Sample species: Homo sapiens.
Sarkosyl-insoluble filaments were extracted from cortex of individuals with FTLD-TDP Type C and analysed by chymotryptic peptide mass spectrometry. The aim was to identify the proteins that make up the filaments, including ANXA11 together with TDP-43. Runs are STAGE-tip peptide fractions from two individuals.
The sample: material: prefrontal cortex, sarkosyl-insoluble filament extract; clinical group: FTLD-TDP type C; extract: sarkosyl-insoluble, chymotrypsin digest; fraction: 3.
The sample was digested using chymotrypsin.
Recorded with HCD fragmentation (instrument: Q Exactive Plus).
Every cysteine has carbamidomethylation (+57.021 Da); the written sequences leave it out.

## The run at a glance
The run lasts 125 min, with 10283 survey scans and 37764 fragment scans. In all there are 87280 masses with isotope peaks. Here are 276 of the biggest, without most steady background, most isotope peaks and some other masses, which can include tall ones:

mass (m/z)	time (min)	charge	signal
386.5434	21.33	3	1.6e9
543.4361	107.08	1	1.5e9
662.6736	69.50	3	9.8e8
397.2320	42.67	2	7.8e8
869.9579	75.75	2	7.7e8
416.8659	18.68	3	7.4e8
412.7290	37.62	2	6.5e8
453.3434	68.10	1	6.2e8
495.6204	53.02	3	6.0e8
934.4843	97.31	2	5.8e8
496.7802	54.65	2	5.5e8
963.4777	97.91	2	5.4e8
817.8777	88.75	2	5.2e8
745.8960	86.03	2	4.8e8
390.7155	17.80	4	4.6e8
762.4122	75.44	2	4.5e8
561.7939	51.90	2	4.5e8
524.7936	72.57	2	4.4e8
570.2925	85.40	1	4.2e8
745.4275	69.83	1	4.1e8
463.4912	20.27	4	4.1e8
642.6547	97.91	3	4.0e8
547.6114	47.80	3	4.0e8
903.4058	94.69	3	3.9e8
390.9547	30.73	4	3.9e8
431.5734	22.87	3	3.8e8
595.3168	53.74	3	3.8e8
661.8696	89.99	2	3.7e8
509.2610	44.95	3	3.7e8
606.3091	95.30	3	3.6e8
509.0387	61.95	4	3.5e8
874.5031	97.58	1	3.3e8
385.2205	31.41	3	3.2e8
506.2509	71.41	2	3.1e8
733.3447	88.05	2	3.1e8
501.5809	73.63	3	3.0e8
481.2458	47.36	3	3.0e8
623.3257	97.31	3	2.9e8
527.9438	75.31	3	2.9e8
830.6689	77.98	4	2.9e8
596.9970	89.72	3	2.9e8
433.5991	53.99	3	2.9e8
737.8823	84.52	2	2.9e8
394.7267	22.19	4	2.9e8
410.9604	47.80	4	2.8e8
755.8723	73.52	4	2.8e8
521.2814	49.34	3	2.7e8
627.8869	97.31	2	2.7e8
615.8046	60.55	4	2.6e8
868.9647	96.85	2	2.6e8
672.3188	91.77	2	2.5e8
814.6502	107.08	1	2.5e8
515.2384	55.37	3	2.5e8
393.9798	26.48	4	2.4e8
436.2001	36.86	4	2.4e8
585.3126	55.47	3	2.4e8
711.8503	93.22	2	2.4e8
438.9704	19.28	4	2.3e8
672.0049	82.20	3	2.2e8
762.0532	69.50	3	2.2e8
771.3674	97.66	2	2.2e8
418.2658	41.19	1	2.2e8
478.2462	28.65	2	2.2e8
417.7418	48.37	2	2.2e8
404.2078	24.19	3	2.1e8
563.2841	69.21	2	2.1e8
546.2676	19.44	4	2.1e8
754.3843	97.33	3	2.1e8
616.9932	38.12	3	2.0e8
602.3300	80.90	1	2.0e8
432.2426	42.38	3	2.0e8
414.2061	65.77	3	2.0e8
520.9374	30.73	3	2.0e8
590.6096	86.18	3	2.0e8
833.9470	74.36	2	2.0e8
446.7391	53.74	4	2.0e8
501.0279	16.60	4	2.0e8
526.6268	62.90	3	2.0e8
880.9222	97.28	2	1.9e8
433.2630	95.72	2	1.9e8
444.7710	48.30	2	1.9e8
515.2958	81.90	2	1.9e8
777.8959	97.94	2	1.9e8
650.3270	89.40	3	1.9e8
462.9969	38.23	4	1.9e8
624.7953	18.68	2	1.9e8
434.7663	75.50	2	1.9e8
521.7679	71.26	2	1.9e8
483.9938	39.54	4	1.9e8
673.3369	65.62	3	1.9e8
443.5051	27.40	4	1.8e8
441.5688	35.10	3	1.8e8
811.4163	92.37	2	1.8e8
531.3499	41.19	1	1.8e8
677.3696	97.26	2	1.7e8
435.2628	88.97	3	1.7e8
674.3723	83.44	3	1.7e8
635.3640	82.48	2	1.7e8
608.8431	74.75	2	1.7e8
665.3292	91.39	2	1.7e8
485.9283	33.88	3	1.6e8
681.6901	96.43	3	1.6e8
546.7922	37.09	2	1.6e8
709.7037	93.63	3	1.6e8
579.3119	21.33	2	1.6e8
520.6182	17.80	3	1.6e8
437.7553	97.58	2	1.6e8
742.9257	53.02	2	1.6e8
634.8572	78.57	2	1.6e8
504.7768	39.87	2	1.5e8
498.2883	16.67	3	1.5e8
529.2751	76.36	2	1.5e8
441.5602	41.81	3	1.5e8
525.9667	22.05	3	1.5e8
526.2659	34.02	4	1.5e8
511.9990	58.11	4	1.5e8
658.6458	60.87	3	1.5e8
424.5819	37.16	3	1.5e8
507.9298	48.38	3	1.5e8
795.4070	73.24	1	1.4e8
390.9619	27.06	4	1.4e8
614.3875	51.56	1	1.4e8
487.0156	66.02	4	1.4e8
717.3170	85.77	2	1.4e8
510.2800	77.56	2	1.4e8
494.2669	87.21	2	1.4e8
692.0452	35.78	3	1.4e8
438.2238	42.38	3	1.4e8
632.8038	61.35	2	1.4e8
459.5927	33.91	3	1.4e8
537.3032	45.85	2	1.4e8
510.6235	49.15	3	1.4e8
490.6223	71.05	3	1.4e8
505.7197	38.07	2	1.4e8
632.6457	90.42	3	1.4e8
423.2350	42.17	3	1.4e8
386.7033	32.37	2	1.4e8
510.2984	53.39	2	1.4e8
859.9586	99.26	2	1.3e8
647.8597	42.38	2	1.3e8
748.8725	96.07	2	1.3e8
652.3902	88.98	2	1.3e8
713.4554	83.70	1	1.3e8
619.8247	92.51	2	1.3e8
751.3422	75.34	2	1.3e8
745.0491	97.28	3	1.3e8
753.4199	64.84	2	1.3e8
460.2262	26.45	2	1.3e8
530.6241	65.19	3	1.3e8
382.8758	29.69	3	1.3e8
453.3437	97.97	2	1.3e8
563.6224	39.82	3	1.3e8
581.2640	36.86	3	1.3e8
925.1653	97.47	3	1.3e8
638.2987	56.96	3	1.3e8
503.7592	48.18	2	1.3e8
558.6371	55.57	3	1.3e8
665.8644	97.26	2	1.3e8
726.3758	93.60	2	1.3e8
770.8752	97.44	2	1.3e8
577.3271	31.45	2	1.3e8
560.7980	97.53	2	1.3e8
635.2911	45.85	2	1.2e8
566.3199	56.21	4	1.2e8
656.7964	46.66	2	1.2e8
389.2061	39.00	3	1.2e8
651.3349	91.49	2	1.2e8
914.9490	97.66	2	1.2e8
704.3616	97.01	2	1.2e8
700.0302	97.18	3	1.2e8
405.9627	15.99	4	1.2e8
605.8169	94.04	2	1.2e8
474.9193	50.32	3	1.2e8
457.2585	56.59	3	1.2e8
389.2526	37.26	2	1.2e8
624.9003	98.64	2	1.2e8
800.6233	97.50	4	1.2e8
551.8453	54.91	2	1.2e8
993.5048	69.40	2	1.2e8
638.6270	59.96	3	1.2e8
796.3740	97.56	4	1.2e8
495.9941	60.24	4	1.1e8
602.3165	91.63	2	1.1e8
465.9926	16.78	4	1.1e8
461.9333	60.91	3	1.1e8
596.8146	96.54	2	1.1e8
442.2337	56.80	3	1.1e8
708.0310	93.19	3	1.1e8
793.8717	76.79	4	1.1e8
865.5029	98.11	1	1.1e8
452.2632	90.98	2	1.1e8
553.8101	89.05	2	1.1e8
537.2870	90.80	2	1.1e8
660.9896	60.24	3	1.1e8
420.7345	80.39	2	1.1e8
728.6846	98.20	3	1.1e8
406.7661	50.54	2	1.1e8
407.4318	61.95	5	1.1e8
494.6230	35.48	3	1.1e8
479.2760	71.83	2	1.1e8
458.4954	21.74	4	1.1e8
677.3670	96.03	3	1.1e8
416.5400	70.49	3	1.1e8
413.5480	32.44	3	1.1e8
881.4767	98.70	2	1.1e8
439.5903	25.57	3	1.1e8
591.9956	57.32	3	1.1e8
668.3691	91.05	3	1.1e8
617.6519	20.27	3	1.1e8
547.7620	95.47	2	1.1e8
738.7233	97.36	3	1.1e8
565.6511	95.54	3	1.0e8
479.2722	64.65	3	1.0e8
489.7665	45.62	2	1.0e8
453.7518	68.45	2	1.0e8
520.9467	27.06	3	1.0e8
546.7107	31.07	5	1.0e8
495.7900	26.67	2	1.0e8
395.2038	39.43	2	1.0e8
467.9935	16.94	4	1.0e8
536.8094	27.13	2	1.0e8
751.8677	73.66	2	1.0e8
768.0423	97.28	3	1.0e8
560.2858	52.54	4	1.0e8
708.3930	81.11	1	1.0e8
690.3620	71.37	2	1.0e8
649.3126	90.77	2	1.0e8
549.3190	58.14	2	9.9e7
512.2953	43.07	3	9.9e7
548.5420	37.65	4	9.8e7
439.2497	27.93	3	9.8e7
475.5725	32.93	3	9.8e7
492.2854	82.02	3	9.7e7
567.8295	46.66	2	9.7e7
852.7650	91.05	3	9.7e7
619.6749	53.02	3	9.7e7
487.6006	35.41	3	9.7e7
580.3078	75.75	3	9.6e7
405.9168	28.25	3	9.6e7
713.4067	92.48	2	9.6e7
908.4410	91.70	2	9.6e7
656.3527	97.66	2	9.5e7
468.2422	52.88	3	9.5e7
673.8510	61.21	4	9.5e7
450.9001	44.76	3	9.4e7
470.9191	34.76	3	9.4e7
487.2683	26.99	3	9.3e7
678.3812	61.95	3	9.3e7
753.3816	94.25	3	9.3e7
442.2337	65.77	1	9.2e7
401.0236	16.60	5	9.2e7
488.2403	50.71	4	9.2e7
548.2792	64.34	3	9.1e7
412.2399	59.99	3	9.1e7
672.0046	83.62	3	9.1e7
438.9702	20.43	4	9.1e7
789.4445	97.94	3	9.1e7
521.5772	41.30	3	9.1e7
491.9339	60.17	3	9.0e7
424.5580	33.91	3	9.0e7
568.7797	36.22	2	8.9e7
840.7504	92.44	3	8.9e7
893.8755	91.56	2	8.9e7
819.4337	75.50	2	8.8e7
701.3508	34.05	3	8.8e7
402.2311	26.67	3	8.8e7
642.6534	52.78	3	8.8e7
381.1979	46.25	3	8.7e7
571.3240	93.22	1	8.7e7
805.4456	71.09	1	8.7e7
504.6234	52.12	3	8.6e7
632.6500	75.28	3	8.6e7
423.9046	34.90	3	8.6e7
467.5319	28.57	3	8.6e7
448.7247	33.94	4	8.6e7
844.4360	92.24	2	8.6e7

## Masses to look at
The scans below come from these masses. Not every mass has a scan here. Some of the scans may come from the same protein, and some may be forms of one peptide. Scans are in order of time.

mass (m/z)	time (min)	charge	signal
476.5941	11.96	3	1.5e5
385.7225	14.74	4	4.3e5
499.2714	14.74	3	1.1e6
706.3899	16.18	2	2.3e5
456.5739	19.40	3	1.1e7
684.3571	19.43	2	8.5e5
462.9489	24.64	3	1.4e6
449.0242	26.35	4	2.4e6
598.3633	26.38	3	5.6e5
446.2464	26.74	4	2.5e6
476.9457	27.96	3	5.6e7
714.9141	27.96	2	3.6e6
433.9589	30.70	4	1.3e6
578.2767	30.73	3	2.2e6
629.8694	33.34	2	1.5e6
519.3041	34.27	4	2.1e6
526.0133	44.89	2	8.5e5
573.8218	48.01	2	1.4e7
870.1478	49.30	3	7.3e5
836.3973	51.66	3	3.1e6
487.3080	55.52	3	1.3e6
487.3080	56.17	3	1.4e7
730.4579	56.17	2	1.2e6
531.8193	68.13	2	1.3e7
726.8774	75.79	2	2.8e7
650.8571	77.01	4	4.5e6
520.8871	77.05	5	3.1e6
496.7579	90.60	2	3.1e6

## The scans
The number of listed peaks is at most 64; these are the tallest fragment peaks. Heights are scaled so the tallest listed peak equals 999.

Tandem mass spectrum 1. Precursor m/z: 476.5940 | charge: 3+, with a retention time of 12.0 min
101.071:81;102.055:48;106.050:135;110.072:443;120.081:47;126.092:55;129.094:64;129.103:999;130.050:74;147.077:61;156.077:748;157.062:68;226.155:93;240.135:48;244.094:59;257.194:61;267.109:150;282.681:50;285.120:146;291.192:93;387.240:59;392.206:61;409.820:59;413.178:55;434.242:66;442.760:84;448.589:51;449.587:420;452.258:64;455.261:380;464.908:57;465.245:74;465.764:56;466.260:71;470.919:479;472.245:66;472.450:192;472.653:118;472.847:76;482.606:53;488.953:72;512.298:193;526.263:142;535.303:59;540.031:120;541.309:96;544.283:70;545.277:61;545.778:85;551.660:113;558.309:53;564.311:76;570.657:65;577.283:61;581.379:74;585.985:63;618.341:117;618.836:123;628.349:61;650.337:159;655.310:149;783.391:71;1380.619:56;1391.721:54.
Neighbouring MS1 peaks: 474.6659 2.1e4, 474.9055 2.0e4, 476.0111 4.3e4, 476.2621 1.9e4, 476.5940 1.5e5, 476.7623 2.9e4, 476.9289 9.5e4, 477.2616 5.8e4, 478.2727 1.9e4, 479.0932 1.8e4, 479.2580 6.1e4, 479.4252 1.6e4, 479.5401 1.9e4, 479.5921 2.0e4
Fragment matches: {"156.077": "y1 +H", "285.120": "y2 +E", "413.178": "y3 +Q", "526.263": "y4 +I", "655.310": "y5 +E", "783.391": "y6 +K", "392.206": "y6^2", "650.337": "y10^2", "257.194": "b2 +KK", "129.103": "b2^2", "387.240": "b6^2", "267.109": "y2-18", "577.283": "y9-18^2", "618.341": "y10-64^2", "581.379": "b5-64", "628.349": "b5-17", "442.760": "b7-18^2", "455.261": "precursor-64^3", "470.919": "precursor-17^3", "101.071": "imm. Q", "102.055": "imm. E", "110.072": "imm. H"}
Suggested sequence: KKQIM(+15.99)KEIQEH (very high)

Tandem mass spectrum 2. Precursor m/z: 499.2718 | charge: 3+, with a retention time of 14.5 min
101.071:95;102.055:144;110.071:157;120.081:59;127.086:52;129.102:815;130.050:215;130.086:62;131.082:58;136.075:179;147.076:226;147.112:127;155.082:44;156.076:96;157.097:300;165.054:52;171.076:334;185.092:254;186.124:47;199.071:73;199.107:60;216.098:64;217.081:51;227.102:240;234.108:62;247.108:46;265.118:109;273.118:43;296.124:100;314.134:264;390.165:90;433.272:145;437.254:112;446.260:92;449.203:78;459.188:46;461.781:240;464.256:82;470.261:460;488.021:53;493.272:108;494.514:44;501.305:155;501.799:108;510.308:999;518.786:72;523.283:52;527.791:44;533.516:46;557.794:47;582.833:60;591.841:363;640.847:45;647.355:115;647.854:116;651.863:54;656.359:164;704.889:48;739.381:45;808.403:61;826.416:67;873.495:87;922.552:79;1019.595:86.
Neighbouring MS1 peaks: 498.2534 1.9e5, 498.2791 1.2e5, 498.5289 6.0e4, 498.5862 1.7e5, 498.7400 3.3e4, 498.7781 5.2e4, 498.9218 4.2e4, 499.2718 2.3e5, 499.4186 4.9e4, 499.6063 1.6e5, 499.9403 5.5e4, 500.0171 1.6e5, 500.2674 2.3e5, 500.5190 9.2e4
Fragment matches: {"147.112": "y1 +K", "433.272": "y7^2", "922.552": "y8 +G", "461.781": "y8^2", "1019.595": "y9 +P", "510.308": "y9^2", "591.841": "y10^2 +Y", "656.359": "y11^2 +E", "704.889": "y12^2 +P", "470.261": "y12^3", "185.092": "b2 +SP", "314.134": "b3 +E", "129.102": "y1-18", "130.086": "y1-17", "501.305": "y9-18^2", "501.799": "y9-17^2", "582.833": "y10-18^2", "647.355": "y11-18^2", "647.854": "y11-17^2", "296.124": "b3-18", "459.188": "b4-18", "157.097": "a2", "493.272": "precursor-18^3", "127.086": "internal PG-28", "155.082": "internal PG", "199.107": "internal PE-28", "227.102": "internal PE", "390.165": "internal PEY", "102.055": "imm. E", "110.071": "imm. H", "136.075": "imm. Y"}
Suggested sequence: SPEYPGPSHRIKK (very high)

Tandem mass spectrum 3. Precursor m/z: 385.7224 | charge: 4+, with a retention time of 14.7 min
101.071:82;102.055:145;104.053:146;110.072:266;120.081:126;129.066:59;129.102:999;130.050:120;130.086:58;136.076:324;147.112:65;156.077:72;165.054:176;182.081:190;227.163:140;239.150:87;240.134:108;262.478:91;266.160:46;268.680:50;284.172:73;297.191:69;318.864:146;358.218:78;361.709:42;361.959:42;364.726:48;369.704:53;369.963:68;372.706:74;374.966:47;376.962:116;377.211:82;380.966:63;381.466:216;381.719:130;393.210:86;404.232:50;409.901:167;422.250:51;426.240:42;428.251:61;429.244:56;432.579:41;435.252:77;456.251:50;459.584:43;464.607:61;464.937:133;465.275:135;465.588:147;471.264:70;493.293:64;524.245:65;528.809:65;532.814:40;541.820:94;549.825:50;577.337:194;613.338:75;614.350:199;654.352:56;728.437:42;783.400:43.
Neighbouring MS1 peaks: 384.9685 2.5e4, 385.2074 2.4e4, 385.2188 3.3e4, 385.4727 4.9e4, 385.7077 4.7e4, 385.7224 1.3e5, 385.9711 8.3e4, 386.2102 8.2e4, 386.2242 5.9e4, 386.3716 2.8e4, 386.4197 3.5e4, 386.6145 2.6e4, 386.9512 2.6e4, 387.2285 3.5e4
Fragment matches: {"147.112": "y1 +K", "284.172": "y2 +H", "654.352": "y5 +IQE", "783.400": "y6 +E", "456.251": "y7^2 +K", "471.264": "y11^3", "129.102": "b2^2 +KK", "130.086": "y1-17", "266.160": "y2-18", "524.245": "y4-17", "435.252": "b7-17^2", "381.466": "precursor-17^4", "101.071": "imm. Q", "102.055": "imm. E", "104.053": "imm. M", "110.072": "imm. H", "381.719": "precursor-17^4 isotope"}
Suggested sequence: KKQIMKEIQEHK (very high)

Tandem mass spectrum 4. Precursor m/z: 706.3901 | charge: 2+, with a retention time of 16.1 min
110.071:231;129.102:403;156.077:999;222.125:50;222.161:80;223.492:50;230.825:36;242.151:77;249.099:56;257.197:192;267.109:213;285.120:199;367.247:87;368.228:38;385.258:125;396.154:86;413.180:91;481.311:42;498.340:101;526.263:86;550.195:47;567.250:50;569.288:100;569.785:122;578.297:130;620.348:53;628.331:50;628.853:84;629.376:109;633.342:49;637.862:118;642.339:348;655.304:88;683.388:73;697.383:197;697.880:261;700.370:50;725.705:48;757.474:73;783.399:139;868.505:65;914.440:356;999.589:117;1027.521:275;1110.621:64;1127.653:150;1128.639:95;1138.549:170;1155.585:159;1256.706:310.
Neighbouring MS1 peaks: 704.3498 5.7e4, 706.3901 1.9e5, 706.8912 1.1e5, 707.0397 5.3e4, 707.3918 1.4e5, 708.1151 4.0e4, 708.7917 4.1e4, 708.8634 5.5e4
Relative to scan 1, the neutral mass is about 15.99 Da lighter. Shared peaks include that scan's b2, y1, y2, y3, y4, y5 and y6. Shifted by that mass, divided by the ion's charge: that scan's y10^2 to 642.339.
Fragment matches: {"156.077": "y1 +H", "285.120": "y2 +E", "413.180": "y3 +Q", "526.263": "y4 +I", "655.304": "y5 +E", "783.399": "y6 +K", "914.440": "y7 +M", "1027.521": "y8 +I", "1155.585": "y9 +Q", "578.297": "y9^2", "642.339": "y10^2 +K", "257.197": "b2 +KK", "385.258": "b3 +Q", "498.340": "b4 +I", "629.376": "b5 +M", "757.474": "b6 +K", "999.589": "b8 +EI", "1127.653": "b9 +Q", "1256.706": "b10 +E", "628.853": "b10^2", "267.109": "y2-18", "396.154": "y3-17", "1138.549": "y9-17", "569.288": "y9-18^2", "569.785": "y9-17^2", "633.342": "y10-18^2", "367.247": "b3-18", "368.228": "b3-17", "481.311": "b4-17", "868.505": "b7-18", "1110.621": "b9-17", "620.348": "b10-17^2", "697.383": "precursor-18^2", "697.880": "precursor-17^2", "242.151": "internal QI", "110.071": "imm. H"}
Suggested sequence: KKQIMKEIQEH (very high)

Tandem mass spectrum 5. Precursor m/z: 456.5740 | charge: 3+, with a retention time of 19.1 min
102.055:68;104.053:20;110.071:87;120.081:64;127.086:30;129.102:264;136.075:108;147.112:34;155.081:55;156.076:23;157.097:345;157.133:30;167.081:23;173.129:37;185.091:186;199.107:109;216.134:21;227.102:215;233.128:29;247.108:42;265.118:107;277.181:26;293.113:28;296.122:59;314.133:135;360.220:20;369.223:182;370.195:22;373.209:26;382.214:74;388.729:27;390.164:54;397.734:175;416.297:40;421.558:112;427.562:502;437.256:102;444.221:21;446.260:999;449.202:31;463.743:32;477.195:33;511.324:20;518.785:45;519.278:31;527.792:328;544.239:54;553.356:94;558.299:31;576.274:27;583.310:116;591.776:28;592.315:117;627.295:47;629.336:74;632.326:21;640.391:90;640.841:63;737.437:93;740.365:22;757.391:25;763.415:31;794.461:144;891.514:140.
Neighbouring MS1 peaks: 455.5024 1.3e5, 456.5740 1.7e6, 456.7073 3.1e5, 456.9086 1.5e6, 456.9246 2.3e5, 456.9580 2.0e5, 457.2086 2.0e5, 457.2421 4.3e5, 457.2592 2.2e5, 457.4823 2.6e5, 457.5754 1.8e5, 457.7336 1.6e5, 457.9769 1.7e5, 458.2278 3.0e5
Compared with scan 2, the neutral mass is about 128.09 Da lighter. Recurring here: scan 2's b2, b3 and y1. Moved by the same mass, divided by the ion's charge: scan 2's y7^2 to 369.223 (y6^2 here), y8 to 794.461 (y7 here), y8^2 to 397.734 (y7^2 here), y9 to 891.514 (y8 here), y9^2 to 446.260 (y8^2 here).
Fragment matches: {"147.112": "y1 +K", "416.297": "y3 +RI", "553.356": "y4 +H", "277.181": "y4^2", "640.391": "y5 +S", "737.437": "y6 +P", "369.223": "y6^2", "794.461": "y7 +G", "397.734": "y7^2", "891.514": "y8 +P", "446.260": "y8^2", "527.792": "y9^2 +Y", "592.315": "y10^2 +E", "640.841": "y11^2 +P", "427.562": "y11^3", "185.091": "b2 +SP", "314.133": "b3 +E", "477.195": "b4 +Y", "129.102": "y1-18", "360.220": "y6-18^2", "388.729": "y7-18^2", "437.256": "y8-18^2", "518.785": "y9-18^2", "519.278": "y9-17^2", "583.310": "y10-18^2", "632.326": "y11-17^2", "167.081": "b2-18", "296.122": "b3-18", "157.097": "a2", "449.202": "a4", "127.086": "internal PG-28", "155.081": "internal PG", "199.107": "internal PE-28", "227.102": "internal PE", "265.118": "internal EY-28", "293.113": "internal EY", "390.164": "internal PEY", "544.239": "internal PEYPG", "102.055": "imm. E", "110.071": "imm. H", "136.075": "imm. Y"}
Suggested sequence: SPEYPGPSHRIK (very high)

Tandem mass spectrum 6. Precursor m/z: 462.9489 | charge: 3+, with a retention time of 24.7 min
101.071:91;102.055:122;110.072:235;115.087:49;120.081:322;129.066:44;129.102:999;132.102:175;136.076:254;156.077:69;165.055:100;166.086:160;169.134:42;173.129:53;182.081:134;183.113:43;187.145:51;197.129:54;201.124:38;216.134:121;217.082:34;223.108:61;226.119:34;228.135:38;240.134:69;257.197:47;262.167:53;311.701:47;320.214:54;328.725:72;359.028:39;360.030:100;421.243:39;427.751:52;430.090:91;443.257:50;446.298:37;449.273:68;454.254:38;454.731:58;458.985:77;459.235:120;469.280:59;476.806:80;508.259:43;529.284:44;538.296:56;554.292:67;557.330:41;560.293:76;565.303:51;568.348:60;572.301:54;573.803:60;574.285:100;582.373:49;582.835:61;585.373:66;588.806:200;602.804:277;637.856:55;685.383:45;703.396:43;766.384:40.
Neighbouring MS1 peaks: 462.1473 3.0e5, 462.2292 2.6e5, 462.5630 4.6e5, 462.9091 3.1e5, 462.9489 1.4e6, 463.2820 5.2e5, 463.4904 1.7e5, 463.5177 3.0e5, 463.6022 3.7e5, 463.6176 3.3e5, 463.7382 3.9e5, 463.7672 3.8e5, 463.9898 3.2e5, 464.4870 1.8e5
Fragment matches: {"132.102": "y1 +L", "446.298": "y4 +SKV", "703.396": "y6 +EQ", "257.197": "b2 +KK", "129.102": "b2^2", "585.373": "b5 +TVQ", "557.330": "y5-17", "685.383": "y6-18", "568.348": "b5-17", "101.071": "imm. Q", "102.055": "imm. E"}
Suggested sequence: KKTVQVEQSKVL (high)

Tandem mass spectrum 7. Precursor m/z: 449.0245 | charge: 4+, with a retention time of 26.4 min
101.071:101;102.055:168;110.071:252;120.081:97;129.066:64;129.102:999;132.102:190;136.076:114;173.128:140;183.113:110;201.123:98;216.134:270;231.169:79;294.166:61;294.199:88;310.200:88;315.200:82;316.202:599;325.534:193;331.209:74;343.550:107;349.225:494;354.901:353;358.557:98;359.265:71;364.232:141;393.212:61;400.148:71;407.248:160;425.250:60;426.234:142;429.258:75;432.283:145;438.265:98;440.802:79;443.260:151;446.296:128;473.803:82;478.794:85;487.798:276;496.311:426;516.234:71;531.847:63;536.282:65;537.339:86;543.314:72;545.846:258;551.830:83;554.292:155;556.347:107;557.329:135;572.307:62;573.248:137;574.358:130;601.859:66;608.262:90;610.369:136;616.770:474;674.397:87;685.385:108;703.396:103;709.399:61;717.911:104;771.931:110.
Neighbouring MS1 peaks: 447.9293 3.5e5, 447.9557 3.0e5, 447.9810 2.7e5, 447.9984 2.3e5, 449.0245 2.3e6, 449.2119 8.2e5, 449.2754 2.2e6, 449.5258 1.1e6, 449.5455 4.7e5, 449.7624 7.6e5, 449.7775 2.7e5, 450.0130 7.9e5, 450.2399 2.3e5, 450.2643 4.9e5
Relative to scan 6, the neutral mass is about 406.24 Da heavier. Recurring here: that scan's y1, y4 and y6.
Fragment matches: {"132.102": "y1 +L", "231.169": "y2 +V", "359.265": "y3 +K", "446.296": "y4 +S", "574.358": "y5 +Q", "703.396": "y6 +E", "294.166": "b2 +HR", "407.248": "b3 +I", "432.283": "b7^2", "496.311": "b8^2 +Q", "331.209": "b8^3", "545.846": "b9^2 +V", "364.232": "b9^3", "610.369": "b10^2 +E", "674.397": "b11^2 +Q", "717.911": "b12^2 +S", "556.347": "y5-18", "557.329": "y5-17", "685.385": "y6-18", "487.798": "b8-17^2", "601.859": "b10-17^2", "709.399": "b12-17^2", "315.200": "internal SKV", "443.260": "internal QSKV", "101.071": "imm. Q", "102.055": "imm. E", "110.071": "imm. H"}
Suggested sequence: HRIKKTVQVEQSKVL (very high)

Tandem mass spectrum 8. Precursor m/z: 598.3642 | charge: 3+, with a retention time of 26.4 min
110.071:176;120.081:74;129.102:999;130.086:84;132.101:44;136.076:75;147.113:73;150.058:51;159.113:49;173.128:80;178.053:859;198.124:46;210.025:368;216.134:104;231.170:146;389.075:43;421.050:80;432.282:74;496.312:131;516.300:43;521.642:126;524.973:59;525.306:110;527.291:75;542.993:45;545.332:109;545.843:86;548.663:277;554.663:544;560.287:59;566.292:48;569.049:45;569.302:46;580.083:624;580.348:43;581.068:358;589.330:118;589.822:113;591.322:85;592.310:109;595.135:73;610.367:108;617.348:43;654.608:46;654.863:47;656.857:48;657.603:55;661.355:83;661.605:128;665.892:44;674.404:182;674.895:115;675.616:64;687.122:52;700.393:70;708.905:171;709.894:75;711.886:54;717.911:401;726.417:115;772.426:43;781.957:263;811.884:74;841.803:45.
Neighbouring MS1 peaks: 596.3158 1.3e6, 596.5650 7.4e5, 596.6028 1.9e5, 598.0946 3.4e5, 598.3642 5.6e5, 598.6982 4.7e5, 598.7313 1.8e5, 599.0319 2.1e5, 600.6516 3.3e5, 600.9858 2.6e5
Same neutral mass as scan 7, in a different charge state and at about the same time. Shared peaks include scan 7's b7^2, b8^2, b9^2, b10^2, b12^2, y1 and y2.
Fragment matches: {"132.101": "y1 +L", "231.170": "y2 +V", "432.282": "b7^2", "496.312": "b8^2 +Q", "545.843": "b9^2 +V", "610.367": "b10^2 +E", "717.911": "b12^2 +QS", "781.957": "b13^2 +K", "708.905": "b12-18^2", "110.071": "imm. H"}
Suggested sequence: HRIKKTVQVEQSKVL (very high)

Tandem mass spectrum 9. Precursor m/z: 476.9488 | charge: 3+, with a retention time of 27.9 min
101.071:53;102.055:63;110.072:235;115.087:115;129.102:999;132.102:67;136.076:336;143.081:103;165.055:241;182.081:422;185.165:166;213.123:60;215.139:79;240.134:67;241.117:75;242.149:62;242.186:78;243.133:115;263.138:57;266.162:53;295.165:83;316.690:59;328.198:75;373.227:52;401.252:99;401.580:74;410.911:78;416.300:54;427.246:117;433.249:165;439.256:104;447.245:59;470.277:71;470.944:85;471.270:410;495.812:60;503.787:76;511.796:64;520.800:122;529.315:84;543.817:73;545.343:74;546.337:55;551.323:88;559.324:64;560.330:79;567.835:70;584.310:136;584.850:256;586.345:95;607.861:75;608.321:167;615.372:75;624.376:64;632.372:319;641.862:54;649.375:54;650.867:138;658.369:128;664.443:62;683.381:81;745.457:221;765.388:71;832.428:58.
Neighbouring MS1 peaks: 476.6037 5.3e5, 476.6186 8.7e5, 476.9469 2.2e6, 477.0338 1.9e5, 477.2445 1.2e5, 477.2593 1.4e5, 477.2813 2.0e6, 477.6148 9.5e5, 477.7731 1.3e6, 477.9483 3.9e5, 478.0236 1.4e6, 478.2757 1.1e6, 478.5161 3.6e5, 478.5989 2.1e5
Fragment matches: {"182.081": "y1 +Y", "295.165": "y2 +I", "664.443": "y5 +KIK", "401.252": "y6^2 +H", "586.345": "y9^2 +IQE", "650.867": "y10^2 +E", "765.388": "b6", "447.245": "b7^2 +K", "503.787": "b8^2 +I", "567.835": "b9^2 +K", "624.376": "b10^2 +I", "520.800": "y8-18^2", "641.862": "y10-18^2", "240.134": "b2-18", "241.117": "b2-17", "559.324": "b9-17^2", "615.372": "b10-18^2", "470.944": "precursor-18^3", "471.270": "precursor-17^3", "101.071": "imm. Q", "102.055": "imm. E", "110.072": "imm. H", "136.076": "imm. Y"}
Suggested sequence: KEIQEHKIKIY (high)

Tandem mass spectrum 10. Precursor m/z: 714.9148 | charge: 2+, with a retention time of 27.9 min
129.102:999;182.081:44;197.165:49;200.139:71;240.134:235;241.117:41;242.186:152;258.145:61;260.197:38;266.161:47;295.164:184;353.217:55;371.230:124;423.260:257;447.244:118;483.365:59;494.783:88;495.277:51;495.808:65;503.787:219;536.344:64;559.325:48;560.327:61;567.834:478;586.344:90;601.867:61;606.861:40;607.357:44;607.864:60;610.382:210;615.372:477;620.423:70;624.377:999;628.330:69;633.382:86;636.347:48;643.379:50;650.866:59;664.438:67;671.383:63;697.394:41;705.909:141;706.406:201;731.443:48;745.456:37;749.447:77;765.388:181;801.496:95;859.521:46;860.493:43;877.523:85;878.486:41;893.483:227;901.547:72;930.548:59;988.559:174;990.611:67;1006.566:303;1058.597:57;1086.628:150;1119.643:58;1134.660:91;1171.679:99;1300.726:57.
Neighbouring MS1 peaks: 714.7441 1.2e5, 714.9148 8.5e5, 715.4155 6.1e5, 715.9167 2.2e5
The same neutral mass as scan 9, in a different charge state and at about the same time. The peaks in common include scan 9's b8^2, b9^2, b10^2, y1, y2, y5, y9^2 and y10^2.
Fragment matches: {"182.081": "y1 +Y", "295.164": "y2 +I", "423.260": "y3 +K", "536.344": "y4 +I", "664.438": "y5 +K", "801.496": "y6 +H", "930.548": "y7 +E", "1058.597": "y8 +Q", "1171.679": "y9 +I", "586.344": "y9^2", "1300.726": "y10 +E", "650.866": "y10^2", "258.145": "b2 +KE", "371.230": "b3 +I", "628.330": "b5 +QE", "765.388": "b6 +H", "893.483": "b7 +K", "447.244": "b7^2", "1006.566": "b8 +I", "503.787": "b8^2", "1134.660": "b9 +K", "567.834": "b9^2", "624.377": "b10^2 +I", "240.134": "b2-18", "241.117": "b2-17", "353.217": "b3-18", "988.559": "b8-18", "494.783": "b8-18^2", "495.277": "b8-17^2", "559.325": "b9-17^2", "615.372": "b10-18^2", "705.909": "precursor-18^2", "706.406": "precursor-17^2", "242.186": "internal KI", "266.161": "internal HK", "483.365": "internal KIKI"}
Suggested sequence: KEIQEHKIKIY (very high)

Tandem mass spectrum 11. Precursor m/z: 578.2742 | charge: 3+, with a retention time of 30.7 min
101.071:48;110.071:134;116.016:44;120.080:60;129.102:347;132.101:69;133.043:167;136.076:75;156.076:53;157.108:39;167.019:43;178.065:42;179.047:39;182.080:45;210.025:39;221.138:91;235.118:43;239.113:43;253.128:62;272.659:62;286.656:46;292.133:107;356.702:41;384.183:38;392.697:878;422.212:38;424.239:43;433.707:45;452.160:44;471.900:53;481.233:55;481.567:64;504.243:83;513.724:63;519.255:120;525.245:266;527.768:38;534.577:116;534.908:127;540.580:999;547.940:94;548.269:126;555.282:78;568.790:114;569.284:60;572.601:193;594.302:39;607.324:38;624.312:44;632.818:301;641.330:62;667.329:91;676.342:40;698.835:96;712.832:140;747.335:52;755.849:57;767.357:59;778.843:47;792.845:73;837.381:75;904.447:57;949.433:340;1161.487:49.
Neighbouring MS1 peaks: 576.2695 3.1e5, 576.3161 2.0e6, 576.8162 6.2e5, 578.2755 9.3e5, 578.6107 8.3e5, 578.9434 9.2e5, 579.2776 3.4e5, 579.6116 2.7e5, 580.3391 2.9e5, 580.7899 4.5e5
Fragment matches: {"132.101": "y1 +L", "292.133": "y2 +C", "452.160": "y3 +C", "949.433": "y7", "157.108": "b2^2 +RR", "221.138": "b3^2 +Q", "286.656": "b4^2 +M", "392.697": "b6^2 +PD", "527.768": "b8^2 +NR", "641.330": "b10^2 +VQ", "424.239": "b3-17", "555.282": "b4-17", "767.357": "b6-17", "384.183": "b6-17^2", "519.255": "b8-17^2", "568.790": "b9-17^2", "632.818": "b10-17^2", "712.832": "b11-17^2", "792.845": "b12-17^2", "572.601": "precursor-17^3", "101.071": "imm. Q", "133.043": "imm. C(cam)"}
Suggested sequence: RRQMPDNRVQCCL (very high)

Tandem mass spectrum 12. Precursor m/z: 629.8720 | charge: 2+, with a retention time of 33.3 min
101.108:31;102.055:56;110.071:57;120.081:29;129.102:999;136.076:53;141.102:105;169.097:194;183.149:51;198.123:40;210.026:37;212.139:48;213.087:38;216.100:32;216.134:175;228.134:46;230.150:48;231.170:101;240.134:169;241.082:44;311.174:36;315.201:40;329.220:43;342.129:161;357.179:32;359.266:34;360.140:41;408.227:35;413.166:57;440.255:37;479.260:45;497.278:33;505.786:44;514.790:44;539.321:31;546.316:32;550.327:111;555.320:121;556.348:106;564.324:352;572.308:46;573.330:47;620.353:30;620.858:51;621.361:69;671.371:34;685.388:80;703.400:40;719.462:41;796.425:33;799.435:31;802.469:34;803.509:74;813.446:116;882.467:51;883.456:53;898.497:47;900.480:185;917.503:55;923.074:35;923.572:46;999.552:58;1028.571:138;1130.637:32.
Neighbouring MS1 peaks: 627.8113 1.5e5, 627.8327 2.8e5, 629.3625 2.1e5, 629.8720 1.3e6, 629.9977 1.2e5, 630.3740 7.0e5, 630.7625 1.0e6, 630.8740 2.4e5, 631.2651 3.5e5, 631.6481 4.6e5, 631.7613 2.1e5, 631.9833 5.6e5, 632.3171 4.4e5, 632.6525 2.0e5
Against scan 7, this peptide measures about 534.34 Da lighter. The peaks in common include that scan's y2, y3 and y6.
Fragment matches: {"231.170": "y2 +VL", "359.266": "y3 +K", "703.400": "y6 +EQS", "802.469": "y7 +V", "1130.637": "y10 +TVQ", "230.150": "b2 +KT", "329.220": "b3 +V", "556.348": "b5 +QV", "685.388": "b6 +E", "813.446": "b7 +Q", "900.480": "b8 +S", "1028.571": "b9 +K", "514.790": "b9^2", "564.324": "b10^2 +V", "212.139": "b2-18", "440.255": "b4-17", "539.321": "b5-17", "796.425": "b7-17", "882.467": "b8-18", "883.456": "b8-17", "505.786": "b9-18^2", "555.320": "b10-18^2", "101.108": "a1", "620.858": "precursor-18^2", "621.361": "precursor-17^2", "315.201": "internal SKV", "357.179": "internal QVE", "102.055": "imm. E"}
Suggested sequence: KTVQVEQSKVL (very high)

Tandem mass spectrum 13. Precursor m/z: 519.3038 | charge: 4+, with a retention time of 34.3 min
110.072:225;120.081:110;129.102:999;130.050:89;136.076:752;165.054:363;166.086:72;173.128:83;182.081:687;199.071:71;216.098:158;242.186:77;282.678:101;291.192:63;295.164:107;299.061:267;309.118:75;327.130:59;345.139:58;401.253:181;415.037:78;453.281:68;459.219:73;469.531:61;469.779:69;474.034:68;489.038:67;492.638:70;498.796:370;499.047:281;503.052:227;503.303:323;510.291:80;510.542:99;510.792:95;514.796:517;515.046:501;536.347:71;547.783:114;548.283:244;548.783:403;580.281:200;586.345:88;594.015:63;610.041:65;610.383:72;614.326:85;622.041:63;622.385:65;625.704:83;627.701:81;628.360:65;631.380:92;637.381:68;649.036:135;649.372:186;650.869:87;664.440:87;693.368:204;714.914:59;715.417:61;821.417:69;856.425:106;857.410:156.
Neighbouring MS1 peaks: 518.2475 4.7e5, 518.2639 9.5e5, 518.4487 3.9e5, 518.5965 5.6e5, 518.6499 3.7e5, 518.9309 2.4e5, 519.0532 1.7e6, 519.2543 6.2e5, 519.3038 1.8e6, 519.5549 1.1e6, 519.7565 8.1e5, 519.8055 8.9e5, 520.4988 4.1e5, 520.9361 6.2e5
Fragment matches: {"182.081": "y1 +Y", "295.164": "y2 +I", "536.347": "y4 +IK", "664.440": "y5 +K", "401.253": "y6^2 +H", "586.345": "y9^2 +IQE", "650.869": "y10^2 +E", "714.914": "y11^2 +K", "649.036": "y15^3", "129.102": "b2^2 +KK", "631.380": "b15^3", "503.052": "precursor-64^4", "514.796": "precursor-17^4", "110.072": "imm. H", "136.076": "imm. Y", "503.303": "precursor-64^4 isotope", "515.046": "precursor-17^4 isotope", "649.372": "y15^3 isotope", "715.417": "y11^2 isotope"}
Suggested sequence: KKQIM(+15.99)KEIQEHKIKIY picked at isotope +1 (very high)

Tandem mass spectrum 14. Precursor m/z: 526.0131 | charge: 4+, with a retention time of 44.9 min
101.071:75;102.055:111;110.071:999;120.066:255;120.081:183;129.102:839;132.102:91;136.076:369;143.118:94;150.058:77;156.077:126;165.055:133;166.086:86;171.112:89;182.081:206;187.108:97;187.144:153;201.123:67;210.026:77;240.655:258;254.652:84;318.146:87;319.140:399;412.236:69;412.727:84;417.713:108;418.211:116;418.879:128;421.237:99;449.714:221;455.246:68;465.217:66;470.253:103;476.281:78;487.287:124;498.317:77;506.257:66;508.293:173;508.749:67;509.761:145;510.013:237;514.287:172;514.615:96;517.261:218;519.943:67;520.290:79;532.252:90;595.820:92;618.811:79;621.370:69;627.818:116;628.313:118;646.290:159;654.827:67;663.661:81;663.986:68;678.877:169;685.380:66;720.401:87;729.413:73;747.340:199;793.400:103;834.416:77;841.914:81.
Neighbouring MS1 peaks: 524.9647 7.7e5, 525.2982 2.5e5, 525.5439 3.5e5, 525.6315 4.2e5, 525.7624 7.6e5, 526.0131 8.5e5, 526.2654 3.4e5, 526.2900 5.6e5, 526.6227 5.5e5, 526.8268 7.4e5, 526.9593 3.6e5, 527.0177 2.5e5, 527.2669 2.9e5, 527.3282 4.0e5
Fragment matches: {"182.081": "y1 +Y", "319.140": "y2 +H", "418.211": "y3 +V", "532.252": "y4 +N", "646.290": "y5 +N", "747.340": "y6 +T", "508.293": "b4", "254.652": "b4^2", "449.714": "b7^2 +M(+15.99)QD", "506.257": "b8^2 +L", "627.818": "b10^2 +KD", "418.879": "b10^3", "841.914": "b14^2", "834.416": "b7-64", "618.811": "b10-18^2", "509.761": "precursor-64^4", "465.217": "internal NNVH", "101.071": "imm. Q", "110.071": "imm. H", "136.076": "imm. Y", "510.013": "precursor-64^4 isotope"}
Suggested sequence: IRTHM(+15.99)QDLKDVTNNVHY picked at isotope +1 (very high)

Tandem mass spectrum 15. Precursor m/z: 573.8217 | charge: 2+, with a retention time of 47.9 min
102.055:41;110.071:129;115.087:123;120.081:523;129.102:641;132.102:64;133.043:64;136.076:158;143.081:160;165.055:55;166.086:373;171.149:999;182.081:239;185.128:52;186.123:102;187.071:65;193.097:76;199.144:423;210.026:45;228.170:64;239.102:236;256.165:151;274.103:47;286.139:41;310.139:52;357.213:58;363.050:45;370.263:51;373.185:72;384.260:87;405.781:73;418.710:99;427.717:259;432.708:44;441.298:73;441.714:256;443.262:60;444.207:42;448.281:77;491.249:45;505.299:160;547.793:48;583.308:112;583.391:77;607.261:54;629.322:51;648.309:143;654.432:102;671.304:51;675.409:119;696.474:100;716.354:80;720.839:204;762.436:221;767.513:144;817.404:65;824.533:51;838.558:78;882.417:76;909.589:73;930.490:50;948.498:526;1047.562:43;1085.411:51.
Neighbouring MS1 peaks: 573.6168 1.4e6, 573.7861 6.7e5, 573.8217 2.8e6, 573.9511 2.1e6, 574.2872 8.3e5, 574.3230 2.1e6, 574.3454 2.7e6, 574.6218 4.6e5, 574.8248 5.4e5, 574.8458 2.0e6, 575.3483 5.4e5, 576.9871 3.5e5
Fragment matches: {"132.102": "y1 +L", "448.281": "y4 +KST", "505.299": "y5 +G", "675.409": "y7 +GL", "762.436": "y8 +S", "948.498": "y10 +GE", "1047.562": "y11 +V", "199.144": "b2 +VV", "256.165": "b3 +G", "930.490": "y10-18", "171.149": "a2", "228.170": "a3", "274.103": "internal GES", "286.139": "internal VGE", "102.055": "imm. E"}
Suggested sequence: VVGESGLGKSTL (very high)

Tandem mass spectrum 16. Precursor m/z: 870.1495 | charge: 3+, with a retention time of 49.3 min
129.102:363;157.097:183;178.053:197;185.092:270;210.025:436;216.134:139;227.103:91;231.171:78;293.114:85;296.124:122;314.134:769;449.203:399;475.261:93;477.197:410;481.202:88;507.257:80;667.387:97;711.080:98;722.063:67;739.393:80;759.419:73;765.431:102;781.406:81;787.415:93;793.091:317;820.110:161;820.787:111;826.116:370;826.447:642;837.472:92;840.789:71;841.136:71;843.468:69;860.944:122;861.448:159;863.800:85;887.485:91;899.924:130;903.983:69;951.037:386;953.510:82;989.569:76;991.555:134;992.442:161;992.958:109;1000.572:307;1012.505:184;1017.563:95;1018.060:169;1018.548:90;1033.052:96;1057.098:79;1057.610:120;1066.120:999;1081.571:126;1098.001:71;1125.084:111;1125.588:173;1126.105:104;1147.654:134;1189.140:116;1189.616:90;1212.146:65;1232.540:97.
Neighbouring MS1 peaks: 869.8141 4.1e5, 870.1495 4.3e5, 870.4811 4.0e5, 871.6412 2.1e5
Fragment matches: {"231.171": "y2 +VL", "1066.120": "y19^2", "1147.654": "y20^2 +Y", "185.092": "b2 +SP", "314.134": "b3 +E", "477.197": "b4 +Y", "739.393": "b13^2", "1081.571": "b19^2", "1125.084": "b20^2 +S", "1189.140": "b21^2 +K", "1057.610": "y19-17^2", "296.124": "b3-18", "781.406": "b14-17^2", "157.097": "a2", "449.203": "a4", "863.800": "precursor-18^3", "1125.588": "b20^2 isotope"}
Suggested sequence: SPEYPGPSHRIKKTVQVEQSKVL picked at isotope +1 (high)

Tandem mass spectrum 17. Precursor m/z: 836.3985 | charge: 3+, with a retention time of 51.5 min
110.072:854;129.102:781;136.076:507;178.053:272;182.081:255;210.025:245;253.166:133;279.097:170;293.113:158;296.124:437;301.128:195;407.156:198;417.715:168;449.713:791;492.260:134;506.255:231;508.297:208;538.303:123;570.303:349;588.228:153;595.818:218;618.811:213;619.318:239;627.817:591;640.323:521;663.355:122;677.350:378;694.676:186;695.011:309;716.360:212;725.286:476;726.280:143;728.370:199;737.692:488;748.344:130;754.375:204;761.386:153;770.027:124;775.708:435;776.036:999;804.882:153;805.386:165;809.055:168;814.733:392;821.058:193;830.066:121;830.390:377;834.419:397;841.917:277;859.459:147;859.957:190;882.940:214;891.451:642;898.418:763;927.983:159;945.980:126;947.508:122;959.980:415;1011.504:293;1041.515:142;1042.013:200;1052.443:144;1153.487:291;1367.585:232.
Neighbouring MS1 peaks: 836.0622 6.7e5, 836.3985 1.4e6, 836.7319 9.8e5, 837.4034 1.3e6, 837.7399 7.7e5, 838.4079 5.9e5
Fragment matches: {"182.081": "y1 +Y", "296.124": "y2 +N", "588.228": "y4 +YE", "725.286": "y5 +H", "1052.443": "y8 +NNV", "1153.487": "y9 +T", "1367.585": "y11 +DV", "748.344": "y12^2 +K", "804.882": "y13^2 +L", "508.297": "b4", "898.418": "b7 +M(+15.99)QD", "449.713": "b7^2", "1011.504": "b8 +L", "506.255": "b8^2", "570.303": "b9^2 +K", "627.817": "b10^2 +D", "677.350": "b11^2 +V", "841.917": "b14^2 +TNN", "891.451": "b15^2 +V", "959.980": "b16^2 +H", "1041.515": "b17^2 +Y", "279.097": "y2-17", "407.156": "y3-18", "253.166": "b2-17", "834.419": "b7-64", "947.508": "b8-64", "618.811": "b10-18^2", "882.940": "b15-17^2", "814.733": "precursor-64^3", "830.066": "precursor-18^3", "830.390": "precursor-17^3", "293.113": "internal YE", "301.128": "internal HY", "110.072": "imm. H", "136.076": "imm. Y", "619.318": "b10-18^2 isotope", "805.386": "y13^2 isotope", "1042.013": "b17^2 isotope"}
Suggested sequence: IRTHM(+15.99)QDLKDVTNNVHYENY picked at isotope +1 (very high)

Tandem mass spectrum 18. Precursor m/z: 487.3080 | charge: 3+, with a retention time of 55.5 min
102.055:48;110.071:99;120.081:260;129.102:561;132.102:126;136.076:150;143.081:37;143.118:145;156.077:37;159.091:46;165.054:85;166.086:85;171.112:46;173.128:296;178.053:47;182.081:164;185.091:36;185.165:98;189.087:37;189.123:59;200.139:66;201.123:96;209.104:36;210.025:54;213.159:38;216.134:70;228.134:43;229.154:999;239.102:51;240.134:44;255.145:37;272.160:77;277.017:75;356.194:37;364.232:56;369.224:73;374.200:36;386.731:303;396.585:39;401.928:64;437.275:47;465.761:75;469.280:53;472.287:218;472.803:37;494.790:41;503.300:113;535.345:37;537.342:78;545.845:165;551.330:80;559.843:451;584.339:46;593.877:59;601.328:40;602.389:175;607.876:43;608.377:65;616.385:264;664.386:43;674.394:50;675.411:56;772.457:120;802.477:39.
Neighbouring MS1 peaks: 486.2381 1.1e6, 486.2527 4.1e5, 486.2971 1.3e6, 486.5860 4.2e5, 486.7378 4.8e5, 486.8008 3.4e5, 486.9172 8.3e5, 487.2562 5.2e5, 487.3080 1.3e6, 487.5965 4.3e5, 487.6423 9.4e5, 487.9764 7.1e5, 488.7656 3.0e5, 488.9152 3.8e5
Fragment matches: {"132.102": "y1 +L", "229.154": "y2 +P", "535.345": "b4", "664.386": "b5 +E", "503.300": "b8^2 +KVN", "559.843": "b9^2 +I", "616.385": "b10^2 +I", "437.275": "b7-18^2", "494.790": "b8-17^2", "551.330": "b9-17^2", "607.876": "b10-17^2", "102.055": "imm. E", "110.071": "imm. H"}
Suggested sequence: KRLHEKVNIIPL (very high)

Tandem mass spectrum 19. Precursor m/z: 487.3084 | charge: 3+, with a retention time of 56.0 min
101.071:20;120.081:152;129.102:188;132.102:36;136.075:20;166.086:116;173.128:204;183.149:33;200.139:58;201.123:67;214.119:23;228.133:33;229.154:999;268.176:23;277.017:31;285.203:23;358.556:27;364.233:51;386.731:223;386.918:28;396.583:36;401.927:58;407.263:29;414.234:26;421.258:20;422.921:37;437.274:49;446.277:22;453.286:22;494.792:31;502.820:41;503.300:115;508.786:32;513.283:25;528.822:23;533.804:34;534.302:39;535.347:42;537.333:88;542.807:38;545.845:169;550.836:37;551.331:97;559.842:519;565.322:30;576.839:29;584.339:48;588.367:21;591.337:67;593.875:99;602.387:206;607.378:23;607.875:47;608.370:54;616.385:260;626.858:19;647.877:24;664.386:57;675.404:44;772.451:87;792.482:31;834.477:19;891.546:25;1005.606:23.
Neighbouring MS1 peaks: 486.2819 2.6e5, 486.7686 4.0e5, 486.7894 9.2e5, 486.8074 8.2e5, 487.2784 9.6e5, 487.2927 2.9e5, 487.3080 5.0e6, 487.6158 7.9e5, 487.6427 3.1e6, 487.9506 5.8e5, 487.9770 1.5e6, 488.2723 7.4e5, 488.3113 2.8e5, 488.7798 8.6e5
Same precursor as scan 18. Recurring here: that scan's b4, b5, b8^2, b9^2, b10^2, y1 and y2.
Fragment matches: {"132.102": "y1 +L", "229.154": "y2 +P", "588.367": "y10^2", "285.203": "b2 +KR", "535.347": "b4 +LH", "268.176": "b4^2", "664.386": "b5 +E", "792.482": "b6 +K", "891.546": "b7 +V", "446.277": "b7^2", "1005.606": "b8 +N", "503.300": "b8^2", "559.842": "b9^2 +I", "616.385": "b10^2 +I", "437.274": "b7-18^2", "494.792": "b8-17^2", "550.836": "b9-18^2", "551.331": "b9-17^2", "607.378": "b10-18^2", "607.875": "b10-17^2", "200.139": "internal NI-28", "214.119": "internal VN", "228.133": "internal NI"}
Suggested sequence: KRLHEKVNIIPL (very high)

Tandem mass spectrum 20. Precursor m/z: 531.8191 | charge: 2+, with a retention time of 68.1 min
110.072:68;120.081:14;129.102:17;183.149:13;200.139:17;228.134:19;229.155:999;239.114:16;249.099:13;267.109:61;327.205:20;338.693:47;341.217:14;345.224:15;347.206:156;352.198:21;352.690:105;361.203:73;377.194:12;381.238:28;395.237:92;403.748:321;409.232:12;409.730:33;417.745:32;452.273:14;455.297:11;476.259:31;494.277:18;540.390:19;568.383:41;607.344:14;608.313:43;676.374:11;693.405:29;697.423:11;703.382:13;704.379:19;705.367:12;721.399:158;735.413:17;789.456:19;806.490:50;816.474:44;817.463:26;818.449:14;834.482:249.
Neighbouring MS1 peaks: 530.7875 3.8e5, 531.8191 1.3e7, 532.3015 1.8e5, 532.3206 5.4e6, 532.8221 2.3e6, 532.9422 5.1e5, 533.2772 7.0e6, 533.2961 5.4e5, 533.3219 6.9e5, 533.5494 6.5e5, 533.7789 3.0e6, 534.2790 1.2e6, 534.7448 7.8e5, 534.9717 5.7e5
Relative to scan 18, this peptide measures about 397.28 Da lighter. The peaks in common include scan 18's y2. Shifted by that mass, divided by the ion's charge: scan 18's b5 to 267.109 (b2 here), b9^2 to 361.203 (b6^2 here), b10^2 to 417.745 (b7^2 here).
Fragment matches: {"229.155": "y2 +PL", "267.109": "b2 +HE", "608.313": "b5 +KVN", "721.399": "b6 +I", "361.203": "b6^2", "834.482": "b7 +I", "417.745": "b7^2", "249.099": "b2-18", "377.194": "b3-18", "476.259": "b4-18", "703.382": "b6-18", "704.379": "b6-17", "352.198": "b6-18^2", "352.690": "b6-17^2", "816.474": "b7-18", "817.463": "b7-17", "409.232": "b7-17^2", "239.114": "a2", "693.405": "a6", "806.490": "a7", "200.139": "internal NI-28", "228.134": "internal NI", "327.205": "internal VNI", "341.217": "internal NII", "455.297": "internal KVNI", "110.072": "imm. H"}
Suggested sequence: HEKVNIIPL (very high)

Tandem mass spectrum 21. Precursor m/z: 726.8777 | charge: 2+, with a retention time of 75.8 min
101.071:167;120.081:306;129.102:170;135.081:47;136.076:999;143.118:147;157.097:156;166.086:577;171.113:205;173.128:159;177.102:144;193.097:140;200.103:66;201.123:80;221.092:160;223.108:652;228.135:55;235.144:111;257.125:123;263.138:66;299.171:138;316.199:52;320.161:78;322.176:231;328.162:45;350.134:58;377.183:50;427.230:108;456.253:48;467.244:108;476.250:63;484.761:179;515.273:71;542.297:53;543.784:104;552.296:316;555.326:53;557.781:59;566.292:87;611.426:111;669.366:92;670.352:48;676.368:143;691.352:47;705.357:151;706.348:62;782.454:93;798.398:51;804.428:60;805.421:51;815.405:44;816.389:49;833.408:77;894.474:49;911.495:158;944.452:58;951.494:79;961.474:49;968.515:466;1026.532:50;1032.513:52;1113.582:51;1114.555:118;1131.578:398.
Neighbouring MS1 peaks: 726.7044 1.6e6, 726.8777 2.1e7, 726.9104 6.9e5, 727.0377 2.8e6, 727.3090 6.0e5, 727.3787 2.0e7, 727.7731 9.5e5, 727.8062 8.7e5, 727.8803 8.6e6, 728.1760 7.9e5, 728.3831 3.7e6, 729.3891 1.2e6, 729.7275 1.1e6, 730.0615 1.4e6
Fragment matches: {"166.086": "y1 +F", "223.108": "y2 +G", "322.176": "y3 +V", "1026.532": "y9", "171.113": "b2 +VA", "299.171": "b3 +Q", "427.230": "b4 +Q", "555.326": "b5 +K", "669.366": "b6 +N", "782.454": "b7 +L", "911.495": "b8 +E", "456.253": "b8^2", "968.515": "b9 +G", "484.761": "b9^2", "1131.578": "b10 +Y", "566.292": "b10^2", "894.474": "b8-17", "951.494": "b9-17", "476.250": "b9-17^2", "1114.555": "b10-17", "557.781": "b10-17^2", "143.118": "a2", "129.102": "internal VG-28", "157.097": "internal VG", "193.097": "internal GY-28", "200.103": "internal AQ", "221.092": "internal GY", "228.135": "internal NL", "235.144": "internal YV-28", "257.125": "internal QQ", "263.138": "internal YV", "320.161": "internal GYV", "328.162": "internal AQQ", "350.134": "internal EGY", "377.183": "internal GYVG", "101.071": "imm. Q", "120.081": "imm. F", "136.076": "imm. Y"}
Suggested sequence: VAQQKNLEGYVGF (very high)

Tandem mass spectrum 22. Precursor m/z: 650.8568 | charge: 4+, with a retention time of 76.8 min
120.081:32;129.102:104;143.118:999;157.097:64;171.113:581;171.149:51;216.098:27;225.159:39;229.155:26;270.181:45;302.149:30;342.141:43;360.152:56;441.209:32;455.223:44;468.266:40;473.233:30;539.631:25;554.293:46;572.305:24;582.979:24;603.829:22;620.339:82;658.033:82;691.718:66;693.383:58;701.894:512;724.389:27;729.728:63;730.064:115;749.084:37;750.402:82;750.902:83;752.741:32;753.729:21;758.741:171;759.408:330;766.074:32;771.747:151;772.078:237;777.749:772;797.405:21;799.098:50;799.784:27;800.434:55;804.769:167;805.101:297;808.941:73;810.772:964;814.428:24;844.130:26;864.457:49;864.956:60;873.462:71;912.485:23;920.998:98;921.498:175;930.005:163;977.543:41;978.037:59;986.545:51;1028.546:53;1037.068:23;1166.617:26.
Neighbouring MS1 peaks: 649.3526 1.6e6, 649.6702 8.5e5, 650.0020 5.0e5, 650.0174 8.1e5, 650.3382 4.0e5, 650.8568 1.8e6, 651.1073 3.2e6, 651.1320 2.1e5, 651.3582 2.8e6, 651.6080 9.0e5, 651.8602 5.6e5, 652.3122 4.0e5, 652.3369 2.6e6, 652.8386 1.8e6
Fragment matches: {"302.149": "y2 +PW", "701.894": "y11^2", "468.266": "y11^3", "759.408": "y12^2 +N(+0.98)", "808.941": "y13^2 +V", "539.631": "y13^3", "873.462": "y14^2 +E", "930.005": "y15^2 +I", "620.339": "y15^3", "986.545": "y16^2 +I", "658.033": "y16^3", "1037.068": "y17^2 +T", "691.718": "y17^3", "729.728": "y18^3 +N", "758.741": "y19^3 +S", "777.749": "y20^3 +G", "810.772": "y21^3 +V", "171.113": "b2 +AV", "270.181": "b3 +V", "473.233": "y7-17^2", "693.383": "y11-17^2", "800.434": "y13-17^2", "864.457": "y14-18^2", "864.956": "y14-17^2", "920.998": "y15-18^2", "921.498": "y15-17^2", "977.543": "y16-18^2", "978.037": "y16-17^2", "143.118": "a2", "129.102": "internal VG-28", "157.097": "internal VG", "216.098": "internal NT", "360.152": "internal GSNT", "730.064": "y18^3 isotope"}
Suggested sequence: AVVGSNTIIEVN(+0.98)GKRVRGRQYPW (very high)

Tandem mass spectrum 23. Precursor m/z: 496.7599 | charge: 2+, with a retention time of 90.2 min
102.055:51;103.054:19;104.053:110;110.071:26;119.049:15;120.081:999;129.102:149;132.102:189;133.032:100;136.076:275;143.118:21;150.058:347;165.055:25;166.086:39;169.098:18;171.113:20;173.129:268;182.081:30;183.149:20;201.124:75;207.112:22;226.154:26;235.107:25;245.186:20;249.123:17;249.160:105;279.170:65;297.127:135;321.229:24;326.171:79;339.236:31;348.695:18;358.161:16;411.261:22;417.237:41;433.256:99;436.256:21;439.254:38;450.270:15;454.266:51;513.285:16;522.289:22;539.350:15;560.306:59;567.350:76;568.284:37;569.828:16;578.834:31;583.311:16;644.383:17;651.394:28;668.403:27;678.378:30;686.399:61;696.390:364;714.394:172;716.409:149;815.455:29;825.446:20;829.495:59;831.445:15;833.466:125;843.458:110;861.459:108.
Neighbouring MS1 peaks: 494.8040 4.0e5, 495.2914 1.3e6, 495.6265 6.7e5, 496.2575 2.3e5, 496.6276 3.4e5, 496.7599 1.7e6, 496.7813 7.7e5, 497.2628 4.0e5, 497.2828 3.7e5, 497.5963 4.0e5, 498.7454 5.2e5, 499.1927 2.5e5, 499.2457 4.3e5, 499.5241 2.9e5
Fragment matches: {"150.058": "y1 +M", "297.127": "y2 +F", "226.154": "b2 +KP", "339.236": "b3 +L", "454.266": "b4 +D", "567.350": "b5 +I", "696.390": "b6 +E", "348.695": "b6^2", "843.458": "b7 +F", "321.229": "b3-18", "436.256": "b4-18", "678.378": "b6-18", "825.446": "b7-18", "539.350": "a5", "326.171": "internal PLD", "358.161": "internal DIE", "439.254": "internal PLDI", "102.055": "imm. E", "104.053": "imm. M", "120.081": "imm. F"}
Suggested sequence: KPLDIEFM (very high)

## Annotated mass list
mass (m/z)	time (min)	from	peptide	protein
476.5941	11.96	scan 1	KKQIM(+15.99)KEIQEH	SEPTIN7
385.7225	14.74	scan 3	KKQIMKEIQEHK	SEPTIN7
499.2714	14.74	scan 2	SPEYPGPSHRIKK	SEPTIN7
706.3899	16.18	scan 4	KKQIMKEIQEH	SEPTIN7
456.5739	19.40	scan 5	SPEYPGPSHRIK	SEPTIN7
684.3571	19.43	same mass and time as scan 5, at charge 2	SPEYPGPSHRIK	SEPTIN7
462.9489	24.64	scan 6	KKTVQVEQSKVL	SEPTIN7
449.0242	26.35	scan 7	HRIKKTVQVEQSKVL	SEPTIN7
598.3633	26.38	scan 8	HRIKKTVQVEQSKVL	SEPTIN7
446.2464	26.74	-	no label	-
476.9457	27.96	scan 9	KEIQEHKIKIY	SEPTIN7
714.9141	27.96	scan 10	KEIQEHKIKIY	SEPTIN7
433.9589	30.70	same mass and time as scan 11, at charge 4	RRQMPDNRVQCCL	SEPTIN7
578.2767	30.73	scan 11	RRQMPDNRVQCCL	SEPTIN7
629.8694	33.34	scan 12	KTVQVEQSKVL	SEPTIN7
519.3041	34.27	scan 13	KKQIM(+15.99)KEIQEHKIKIY picked at isotope +1	SEPTIN7
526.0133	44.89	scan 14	IRTHM(+15.99)QDLKDVTNNVHY picked at isotope +1	SEPTIN7
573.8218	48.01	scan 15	VVGESGLGKSTL	SEPTIN7 (or a close relative)
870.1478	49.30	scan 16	SPEYPGPSHRIKKTVQVEQSKVL picked at isotope +1	SEPTIN7
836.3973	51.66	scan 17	IRTHM(+15.99)QDLKDVTNNVHYENY picked at isotope +1	SEPTIN7
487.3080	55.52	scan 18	KRLHEKVNIIPL	SEPTIN7
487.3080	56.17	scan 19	KRLHEKVNIIPL	SEPTIN7
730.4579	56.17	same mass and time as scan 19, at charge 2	KRLHEKVNIIPL	SEPTIN7
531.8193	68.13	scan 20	HEKVNIIPL	SEPTIN7
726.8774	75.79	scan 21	VAQQKNLEGYVGF	SEPTIN7
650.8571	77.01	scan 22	AVVGSNTIIEVN(+0.98)GKRVRGRQYPW	SEPTIN7
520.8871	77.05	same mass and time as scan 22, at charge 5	AVVGSNTIIEVN(+0.98)GKRVRGRQYPW	SEPTIN7
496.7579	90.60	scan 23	KPLDIEFM	SEPTIN7

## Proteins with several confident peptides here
- Scans 1, 2, 3, 4, 5, 6, 7, 8, 9, 10, 11, 12, 13, 14, 15, 16, 17, 18, 19, 20, 21, 22 and 23: 19 peptides of Septin-7 (SEPTIN7, Q16181). These scans cover residues 21-33, 55-66, 77-99, 150-162, 173-192, 208-223, 247-269 and 290-309 of its 437 residues. 1 of the peptides could also come from a close relative.